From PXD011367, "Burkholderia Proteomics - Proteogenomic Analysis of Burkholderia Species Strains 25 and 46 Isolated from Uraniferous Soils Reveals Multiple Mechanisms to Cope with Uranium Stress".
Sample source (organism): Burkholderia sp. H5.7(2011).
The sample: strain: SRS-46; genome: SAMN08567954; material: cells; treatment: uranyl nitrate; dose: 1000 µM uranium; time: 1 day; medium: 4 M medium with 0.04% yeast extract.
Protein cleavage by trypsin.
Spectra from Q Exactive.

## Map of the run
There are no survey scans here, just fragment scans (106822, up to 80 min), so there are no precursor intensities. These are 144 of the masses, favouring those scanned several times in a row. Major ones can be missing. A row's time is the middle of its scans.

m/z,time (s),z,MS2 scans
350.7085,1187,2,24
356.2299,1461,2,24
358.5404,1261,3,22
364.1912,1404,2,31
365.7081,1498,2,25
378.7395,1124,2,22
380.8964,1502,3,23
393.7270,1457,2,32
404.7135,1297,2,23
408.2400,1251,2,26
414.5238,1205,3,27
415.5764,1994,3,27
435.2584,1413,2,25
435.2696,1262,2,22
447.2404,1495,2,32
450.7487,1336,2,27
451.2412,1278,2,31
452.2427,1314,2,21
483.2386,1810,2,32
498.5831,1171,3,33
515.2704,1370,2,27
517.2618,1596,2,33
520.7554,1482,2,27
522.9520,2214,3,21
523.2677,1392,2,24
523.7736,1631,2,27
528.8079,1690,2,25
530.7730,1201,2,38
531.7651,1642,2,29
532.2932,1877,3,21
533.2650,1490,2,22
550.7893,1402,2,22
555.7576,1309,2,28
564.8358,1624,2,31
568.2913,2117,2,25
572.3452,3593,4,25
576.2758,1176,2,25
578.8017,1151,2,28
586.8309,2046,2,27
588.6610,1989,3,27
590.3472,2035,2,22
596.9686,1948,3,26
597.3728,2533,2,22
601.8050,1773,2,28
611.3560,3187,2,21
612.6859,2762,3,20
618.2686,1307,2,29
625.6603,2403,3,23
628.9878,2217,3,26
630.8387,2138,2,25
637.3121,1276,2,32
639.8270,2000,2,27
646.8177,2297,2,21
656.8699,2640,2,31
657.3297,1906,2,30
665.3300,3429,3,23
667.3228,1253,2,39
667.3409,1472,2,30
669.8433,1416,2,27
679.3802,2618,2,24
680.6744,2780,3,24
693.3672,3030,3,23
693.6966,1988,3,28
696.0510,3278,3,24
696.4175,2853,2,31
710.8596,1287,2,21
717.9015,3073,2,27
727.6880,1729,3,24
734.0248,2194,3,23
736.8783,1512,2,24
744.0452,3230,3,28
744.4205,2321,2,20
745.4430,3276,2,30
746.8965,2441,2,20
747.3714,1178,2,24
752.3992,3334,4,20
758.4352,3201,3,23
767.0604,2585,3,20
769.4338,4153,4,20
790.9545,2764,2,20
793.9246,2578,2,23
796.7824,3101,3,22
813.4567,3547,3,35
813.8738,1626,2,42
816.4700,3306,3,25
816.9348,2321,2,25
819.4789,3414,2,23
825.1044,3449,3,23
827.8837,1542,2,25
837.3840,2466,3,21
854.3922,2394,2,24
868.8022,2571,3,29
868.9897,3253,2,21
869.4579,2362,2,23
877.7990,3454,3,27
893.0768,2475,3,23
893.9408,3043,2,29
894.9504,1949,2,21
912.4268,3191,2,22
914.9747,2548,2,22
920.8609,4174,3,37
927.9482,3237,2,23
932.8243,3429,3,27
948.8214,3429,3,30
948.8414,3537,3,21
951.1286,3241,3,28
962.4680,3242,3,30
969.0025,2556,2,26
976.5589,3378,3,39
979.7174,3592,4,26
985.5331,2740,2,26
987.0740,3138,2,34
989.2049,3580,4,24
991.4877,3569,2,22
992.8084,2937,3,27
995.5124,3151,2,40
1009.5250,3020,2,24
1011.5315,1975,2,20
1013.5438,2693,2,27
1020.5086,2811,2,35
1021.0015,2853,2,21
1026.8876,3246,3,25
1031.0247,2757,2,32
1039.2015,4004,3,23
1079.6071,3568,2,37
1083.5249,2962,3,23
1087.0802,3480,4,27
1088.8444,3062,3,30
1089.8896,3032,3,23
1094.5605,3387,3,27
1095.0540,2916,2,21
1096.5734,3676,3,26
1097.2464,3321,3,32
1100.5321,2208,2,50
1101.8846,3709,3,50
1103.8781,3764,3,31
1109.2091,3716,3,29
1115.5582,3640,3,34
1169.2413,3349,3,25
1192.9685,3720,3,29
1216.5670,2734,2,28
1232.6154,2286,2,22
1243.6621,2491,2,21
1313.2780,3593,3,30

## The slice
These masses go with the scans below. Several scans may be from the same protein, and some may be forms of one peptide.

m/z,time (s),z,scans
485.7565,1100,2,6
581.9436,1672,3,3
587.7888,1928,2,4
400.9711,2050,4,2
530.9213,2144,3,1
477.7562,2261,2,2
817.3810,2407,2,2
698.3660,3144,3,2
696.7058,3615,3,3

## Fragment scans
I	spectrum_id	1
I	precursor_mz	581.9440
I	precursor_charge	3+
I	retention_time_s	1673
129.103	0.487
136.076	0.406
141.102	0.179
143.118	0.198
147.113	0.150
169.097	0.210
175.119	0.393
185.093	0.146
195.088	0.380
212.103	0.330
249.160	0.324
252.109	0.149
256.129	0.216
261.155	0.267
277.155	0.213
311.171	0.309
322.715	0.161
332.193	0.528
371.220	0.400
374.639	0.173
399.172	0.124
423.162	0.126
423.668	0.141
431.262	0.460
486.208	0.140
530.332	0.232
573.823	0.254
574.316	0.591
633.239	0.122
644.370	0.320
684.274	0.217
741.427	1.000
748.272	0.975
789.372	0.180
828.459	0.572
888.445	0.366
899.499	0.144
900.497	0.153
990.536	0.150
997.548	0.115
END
Candidate: GHGFSM(+15.99)DPASPNVVAGGK, 99%
Fragment matches: 129.103 [y1-H2O], 141.102 [internal PA-CO], 147.113 [y1], 169.097 [internal PA], 185.093 [internal SP], 195.088 [b2], 212.103 [internal PN], 252.109 [b3], 256.129 [internal PAS], 261.155 [y3], 311.171 [internal PNV], 332.193 [y4], 371.220 [y8²⁺], 374.639 [b7²⁺], 399.172 [b4], 423.162 [b8²⁺], 431.262 [y5], 486.208 [b5], 530.332 [y6], 633.239 [b6], 644.370 [y7], 684.274 [b7-CH4SO], 741.427 [y8], 748.272 [b7], 828.459 [y9], 899.499 [y10], 900.497 [y10 iso1]

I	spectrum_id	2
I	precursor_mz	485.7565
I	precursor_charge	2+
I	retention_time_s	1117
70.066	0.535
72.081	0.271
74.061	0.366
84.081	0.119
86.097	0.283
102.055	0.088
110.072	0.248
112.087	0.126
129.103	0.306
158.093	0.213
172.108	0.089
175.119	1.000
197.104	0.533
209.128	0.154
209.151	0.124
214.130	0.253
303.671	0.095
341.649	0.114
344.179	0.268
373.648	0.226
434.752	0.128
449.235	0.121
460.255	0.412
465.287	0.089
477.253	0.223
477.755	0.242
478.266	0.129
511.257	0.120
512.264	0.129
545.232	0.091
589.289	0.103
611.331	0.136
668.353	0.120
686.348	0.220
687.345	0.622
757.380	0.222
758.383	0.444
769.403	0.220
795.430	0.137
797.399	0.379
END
Candidate: GRAPEVGER, 99%
Fragment matches: 70.066 [imm P], 72.081 [imm V], 102.055 [imm E], 112.087 [imm R-NH3], 158.093 [y1-NH3], 175.119 [y1], 197.104 [b2-NH3], 214.130 [b2], 460.255 [y4], 511.257 [b5], 589.289 [y5], 686.348 [y6], 757.380 [y7]

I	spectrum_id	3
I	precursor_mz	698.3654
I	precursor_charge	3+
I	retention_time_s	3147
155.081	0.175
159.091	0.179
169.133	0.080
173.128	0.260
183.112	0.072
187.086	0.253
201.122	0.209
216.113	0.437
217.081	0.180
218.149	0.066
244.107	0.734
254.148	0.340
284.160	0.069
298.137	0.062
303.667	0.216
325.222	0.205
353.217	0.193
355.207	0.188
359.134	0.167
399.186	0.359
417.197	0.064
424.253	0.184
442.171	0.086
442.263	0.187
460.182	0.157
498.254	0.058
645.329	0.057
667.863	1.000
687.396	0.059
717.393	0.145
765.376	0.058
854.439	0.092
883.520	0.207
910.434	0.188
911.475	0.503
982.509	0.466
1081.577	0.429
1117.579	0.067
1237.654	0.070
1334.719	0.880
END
Candidate: GWDTVTVPGVVAGWEALHAK, 99%
Fragment matches: 155.081 [internal PG], 159.091 [imm W], 201.122 [y2-NH3], 216.113 [a2], 217.081 [internal DT], 218.149 [y2], 244.107 [b2], 254.148 [internal VPG], 353.217 [internal VPGV], 355.207 [y3], 359.134 [b3], 417.197 [internal DTVT], 424.253 [internal PGVVA], 442.171 [b4-H2O], 460.182 [b4], 667.863 [y13²⁺], 717.393 [y14²⁺], 911.475 [y8], 982.509 [y9], 1081.577 [y10], 1237.654 [y12], 1334.719 [y13]

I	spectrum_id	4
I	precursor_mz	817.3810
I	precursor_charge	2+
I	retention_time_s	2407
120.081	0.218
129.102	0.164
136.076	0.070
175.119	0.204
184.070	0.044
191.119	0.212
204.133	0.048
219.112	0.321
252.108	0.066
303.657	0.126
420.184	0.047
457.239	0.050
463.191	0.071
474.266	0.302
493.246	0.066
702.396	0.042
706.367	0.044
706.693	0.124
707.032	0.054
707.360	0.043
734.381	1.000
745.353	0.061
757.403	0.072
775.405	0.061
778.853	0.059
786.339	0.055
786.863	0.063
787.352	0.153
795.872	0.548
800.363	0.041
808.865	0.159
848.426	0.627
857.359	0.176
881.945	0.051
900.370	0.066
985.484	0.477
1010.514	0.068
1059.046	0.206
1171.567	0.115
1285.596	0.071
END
Candidate: (+43.01)-TGFNWHNPYPTTR, 85%
Fragment matches: 120.081 [imm F], 136.076 [imm Y], 175.119 [y1], 184.070 [b2-H2O], 252.108 [internal HN], 457.239 [y4-NH3], 463.191 [b4], 474.266 [y4], 493.246 [y8²⁺], 734.381 [y6], 745.353 [y12²⁺], 786.339 [b6], 808.865 [parent-NH3²⁺], 848.426 [y7], 900.370 [b7], 985.484 [y8], 1171.567 [y9], 1285.596 [y10]

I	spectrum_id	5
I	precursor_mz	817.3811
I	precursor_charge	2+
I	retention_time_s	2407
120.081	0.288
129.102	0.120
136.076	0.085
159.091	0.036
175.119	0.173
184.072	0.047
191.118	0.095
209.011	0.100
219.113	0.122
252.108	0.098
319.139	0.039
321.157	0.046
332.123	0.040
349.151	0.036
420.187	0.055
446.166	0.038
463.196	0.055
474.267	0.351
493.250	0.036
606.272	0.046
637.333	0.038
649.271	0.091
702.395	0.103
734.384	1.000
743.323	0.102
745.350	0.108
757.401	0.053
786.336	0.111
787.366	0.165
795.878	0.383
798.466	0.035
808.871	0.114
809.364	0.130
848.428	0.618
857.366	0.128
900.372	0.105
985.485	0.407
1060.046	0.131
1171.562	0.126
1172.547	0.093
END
Same precursor as scan 4 and at about the same time. Recurring here: scan 4's y1, y4, y6, y7, y8, y8²⁺, y9 and y12²⁺.
Candidate: (+43.01)-TGFNWHNPYPTTR, 85%
Fragment matches: 120.081 [imm F], 136.076 [imm Y], 159.091 [imm W], 175.119 [y1], 184.072 [b2-H2O], 252.108 [internal HN], 319.139 [internal GFN], 321.157 [a3], 349.151 [b3], 446.166 [b4-NH3], 463.196 [b4], 474.267 [y4], 493.250 [y8²⁺], 637.333 [y5], 649.271 [b5], 734.384 [y6], 745.350 [y12²⁺], 786.336 [b6], 808.871 [parent-NH3²⁺], 848.428 [y7], 900.372 [b7], 985.485 [y8], 1171.562 [y9]

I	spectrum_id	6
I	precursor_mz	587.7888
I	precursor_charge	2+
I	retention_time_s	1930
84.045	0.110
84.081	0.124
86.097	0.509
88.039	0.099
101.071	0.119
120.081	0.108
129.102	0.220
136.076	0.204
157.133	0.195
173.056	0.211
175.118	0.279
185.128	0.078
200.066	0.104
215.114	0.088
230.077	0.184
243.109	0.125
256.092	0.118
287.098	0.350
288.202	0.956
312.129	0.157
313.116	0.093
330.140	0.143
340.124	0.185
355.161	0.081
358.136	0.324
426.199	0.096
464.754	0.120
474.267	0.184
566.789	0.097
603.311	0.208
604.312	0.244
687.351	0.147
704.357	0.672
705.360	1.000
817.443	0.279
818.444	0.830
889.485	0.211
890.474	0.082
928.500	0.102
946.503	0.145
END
Candidate: DGGGALTEADLR, 99%
Fragment matches: 84.045 [imm E-H2O], 86.097 [imm L/I], 88.039 [a1], 157.133 [internal AL-CO], 173.056 [b2], 175.118 [y1], 185.128 [internal AL], 230.077 [b3], 243.109 [internal GGGA], 287.098 [b4], 288.202 [y2], 330.140 [a5], 340.124 [b5-H2O], 358.136 [b5], 474.267 [y4], 603.311 [y5], 704.357 [y6], 817.443 [y7]

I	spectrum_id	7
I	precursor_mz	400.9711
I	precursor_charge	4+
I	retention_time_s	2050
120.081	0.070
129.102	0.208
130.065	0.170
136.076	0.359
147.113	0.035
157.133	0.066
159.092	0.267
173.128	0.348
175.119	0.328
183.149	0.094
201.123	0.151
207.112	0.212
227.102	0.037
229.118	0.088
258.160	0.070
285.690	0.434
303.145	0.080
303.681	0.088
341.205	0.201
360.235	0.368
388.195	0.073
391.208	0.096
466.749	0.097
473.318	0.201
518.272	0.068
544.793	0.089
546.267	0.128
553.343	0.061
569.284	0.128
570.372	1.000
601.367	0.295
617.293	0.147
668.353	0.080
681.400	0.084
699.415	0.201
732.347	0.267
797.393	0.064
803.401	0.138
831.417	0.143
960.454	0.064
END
Candidate: AYRPEWVEPIGKR, 99%
Fragment matches: 136.076 [imm Y], 159.092 [imm W], 175.119 [y1], 201.123 [internal VE-CO], 207.112 [a2], 227.102 [internal PE], 229.118 [internal VE], 285.690 [y5²⁺], 341.205 [y6-H2O²⁺], 360.235 [y3], 391.208 [b3], 473.318 [y4], 546.267 [internal YRPE], 553.343 [y5-NH3], 569.284 [internal RPEW], 570.372 [y5], 681.400 [y6-H2O], 699.415 [y6]

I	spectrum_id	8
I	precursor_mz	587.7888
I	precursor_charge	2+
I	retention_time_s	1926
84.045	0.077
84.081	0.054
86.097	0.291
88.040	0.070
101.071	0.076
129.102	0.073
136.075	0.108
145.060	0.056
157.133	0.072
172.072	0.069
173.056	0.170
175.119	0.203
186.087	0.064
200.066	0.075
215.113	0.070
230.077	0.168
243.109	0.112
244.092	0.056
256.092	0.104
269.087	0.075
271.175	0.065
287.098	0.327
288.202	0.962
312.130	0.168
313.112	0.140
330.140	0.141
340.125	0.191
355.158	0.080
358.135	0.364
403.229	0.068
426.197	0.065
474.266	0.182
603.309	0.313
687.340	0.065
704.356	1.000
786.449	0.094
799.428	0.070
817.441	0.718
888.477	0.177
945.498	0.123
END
Same precursor as scan 6 and at about the same time. Shared peaks include scan 6's b4, b5, y1, y2, y4, y5, y6 and y7.
Candidate: DGGGALTEADLR, 99%
Fragment matches: 84.045 [imm E-H2O], 86.097 [imm L/I], 88.040 [a1], 145.060 [a2], 172.072 [internal GGG], 173.056 [b2], 175.119 [y1], 186.087 [internal GGA], 230.077 [b3], 243.109 [internal GGGA], 269.087 [b4-H2O], 271.175 [y2-NH3], 287.098 [b4], 288.202 [y2], 330.140 [a5], 340.125 [b5-H2O], 358.135 [b5], 403.229 [y3], 474.266 [y4], 603.309 [y5], 704.356 [y6], 799.428 [y7-H2O], 817.441 [y7], 888.477 [y8], 945.498 [y9]

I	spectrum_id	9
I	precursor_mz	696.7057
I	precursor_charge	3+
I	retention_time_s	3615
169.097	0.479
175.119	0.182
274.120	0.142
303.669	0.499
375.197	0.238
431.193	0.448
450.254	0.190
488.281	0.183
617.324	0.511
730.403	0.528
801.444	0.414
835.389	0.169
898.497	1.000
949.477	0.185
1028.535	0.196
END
Candidate: FGSLPFADLLEPAIEIAER, 90%
Fragment matches: 169.097 [internal PA], 175.119 [y1], 274.120 [b3-H2O], 375.197 [y3], 431.193 [internal PFAD], 488.281 [y4], 617.324 [y5], 730.403 [y6], 801.444 [y7], 835.389 [b8], 898.497 [y8]

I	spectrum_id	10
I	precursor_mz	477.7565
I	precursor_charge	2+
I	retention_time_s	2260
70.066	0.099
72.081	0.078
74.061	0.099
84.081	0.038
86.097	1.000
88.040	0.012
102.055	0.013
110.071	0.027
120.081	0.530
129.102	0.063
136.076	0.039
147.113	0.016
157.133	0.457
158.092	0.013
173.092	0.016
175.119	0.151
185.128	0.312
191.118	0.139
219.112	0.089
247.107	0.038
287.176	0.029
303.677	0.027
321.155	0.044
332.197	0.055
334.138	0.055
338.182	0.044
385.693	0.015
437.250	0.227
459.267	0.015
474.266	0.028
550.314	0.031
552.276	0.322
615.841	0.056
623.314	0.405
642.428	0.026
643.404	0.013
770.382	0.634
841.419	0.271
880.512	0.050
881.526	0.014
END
Candidate: LAFADVYR, 99%
Fragment matches: 72.081 [imm V], 86.097 [imm L/I], 88.040 [imm D], 120.081 [imm F], 136.076 [imm Y], 157.133 [a2], 158.092 [y1-NH3], 175.119 [y1], 185.128 [b2], 191.118 [internal AF-CO], 219.112 [internal AF], 321.155 [y2-NH3], 332.197 [b3], 334.138 [internal FAD], 338.182 [y2], 385.693 [y6²⁺], 437.250 [y3], 552.276 [y4], 623.314 [y5], 770.382 [y6], 841.419 [y7]

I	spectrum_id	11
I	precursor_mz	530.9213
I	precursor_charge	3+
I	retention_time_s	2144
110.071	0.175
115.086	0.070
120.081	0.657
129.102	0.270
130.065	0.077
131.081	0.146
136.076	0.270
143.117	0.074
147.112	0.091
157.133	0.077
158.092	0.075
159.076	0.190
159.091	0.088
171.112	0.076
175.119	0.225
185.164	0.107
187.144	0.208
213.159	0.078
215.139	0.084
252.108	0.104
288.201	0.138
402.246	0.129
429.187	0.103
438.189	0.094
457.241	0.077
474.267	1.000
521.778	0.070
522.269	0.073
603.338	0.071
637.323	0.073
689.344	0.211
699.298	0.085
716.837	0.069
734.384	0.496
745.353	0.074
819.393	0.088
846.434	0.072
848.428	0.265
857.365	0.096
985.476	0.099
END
Relative to scan 4, this peptide measures about 43.01 Da lighter. Recurring here: scan 4's y1, y4, y6, y7, y8 and y12²⁺. Moved by the same mass: scan 4's b7 to 857.365.
Candidate: TGFNWHNPYPTTR, 99%
Fragment matches: 110.071 [imm H], 120.081 [imm F], 131.081 [a2], 136.076 [imm Y], 158.092 [y1-NH3], 159.076 [b2], 159.091 [imm W], 175.119 [y1], 252.108 [internal HN], 429.187 [b7²⁺], 438.189 [internal NWH], 457.241 [y4-NH3], 474.267 [y4], 637.323 [y5], 716.837 [y11²⁺], 734.384 [y6], 745.353 [y12²⁺], 848.428 [y7], 857.365 [b7], 985.476 [y8]

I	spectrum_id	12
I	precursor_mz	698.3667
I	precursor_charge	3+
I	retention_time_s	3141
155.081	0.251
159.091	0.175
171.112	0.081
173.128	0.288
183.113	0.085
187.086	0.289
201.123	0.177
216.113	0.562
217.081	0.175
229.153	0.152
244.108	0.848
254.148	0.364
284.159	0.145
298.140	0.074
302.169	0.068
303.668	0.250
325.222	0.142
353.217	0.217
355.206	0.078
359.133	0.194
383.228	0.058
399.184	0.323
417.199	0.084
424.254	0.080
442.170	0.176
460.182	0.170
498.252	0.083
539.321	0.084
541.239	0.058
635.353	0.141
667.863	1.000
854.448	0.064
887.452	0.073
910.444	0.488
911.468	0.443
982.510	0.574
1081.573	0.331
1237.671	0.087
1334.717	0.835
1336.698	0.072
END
The same precursor as scan 3 and at about the same time. The peaks in common include that scan's b4, y3, y8, y9, y10, y12, y13 and y13²⁺.
Candidate: GWDTVTVPGVVAGWEALHAK, 99%
Fragment matches: 155.081 [internal PG], 159.091 [imm W], 171.112 [internal VA], 201.123 [y2-NH3], 216.113 [a2], 217.081 [internal DT], 244.108 [b2], 254.148 [internal VPG], 284.159 [internal TVT-H2O], 302.169 [internal TVT], 353.217 [internal VPGV], 355.206 [y3], 359.133 [b3], 417.199 [internal DTVT], 424.254 [internal PGVVA], 442.170 [b4-H2O], 460.182 [b4], 539.321 [y5], 541.239 [b5-H2O], 667.863 [y13²⁺], 854.448 [y7], 911.468 [y8], 982.510 [y9], 1081.573 [y10], 1237.671 [y12], 1334.717 [y13]

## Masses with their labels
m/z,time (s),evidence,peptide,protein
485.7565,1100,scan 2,GRAPEVGER,Gamma-glutamyltransferase (A0AAU8UKK4)
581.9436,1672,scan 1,GHGFSM(+15.99)DPASPNVVAGGK,a variant or close relative of Gamma-glutamyltransferase (A0AAU8UKK4)
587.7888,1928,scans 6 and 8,DGGGALTEADLR,Gamma-glutamyltransferase (A0AAU8UKK4)
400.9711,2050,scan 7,AYRPEWVEPIGKR,Gamma-glutamyltransferase (A0AAU8UKK4)
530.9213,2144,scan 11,TGFNWHNPYPTTR,Gamma-glutamyltransferase (A0AAU8UKK4)
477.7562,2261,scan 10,LAFADVYR,Gamma-glutamyltransferase (A0AAU8UKK4)
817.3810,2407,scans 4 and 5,(+43.01)-TGFNWHNPYPTTR,Gamma-glutamyltransferase (A0AAU8UKK4)
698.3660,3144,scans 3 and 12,GWDTVTVPGVVAGWEALHAK,Gamma-glutamyltransferase (A0AAU8UKK4)
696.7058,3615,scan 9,FGSLPFADLLEPAIEIAER,Gamma-glutamyltransferase (A0AAU8UKK4)

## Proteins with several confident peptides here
- Scans 1, 2, 3, 4, 5, 6, 7, 8, 9, 10, 11 and 12: 8 peptides of Gamma-glutamyltransferase (WK67_17705, A0AAU8UKK4, Burkholderia ubonensis) or of its close relatives.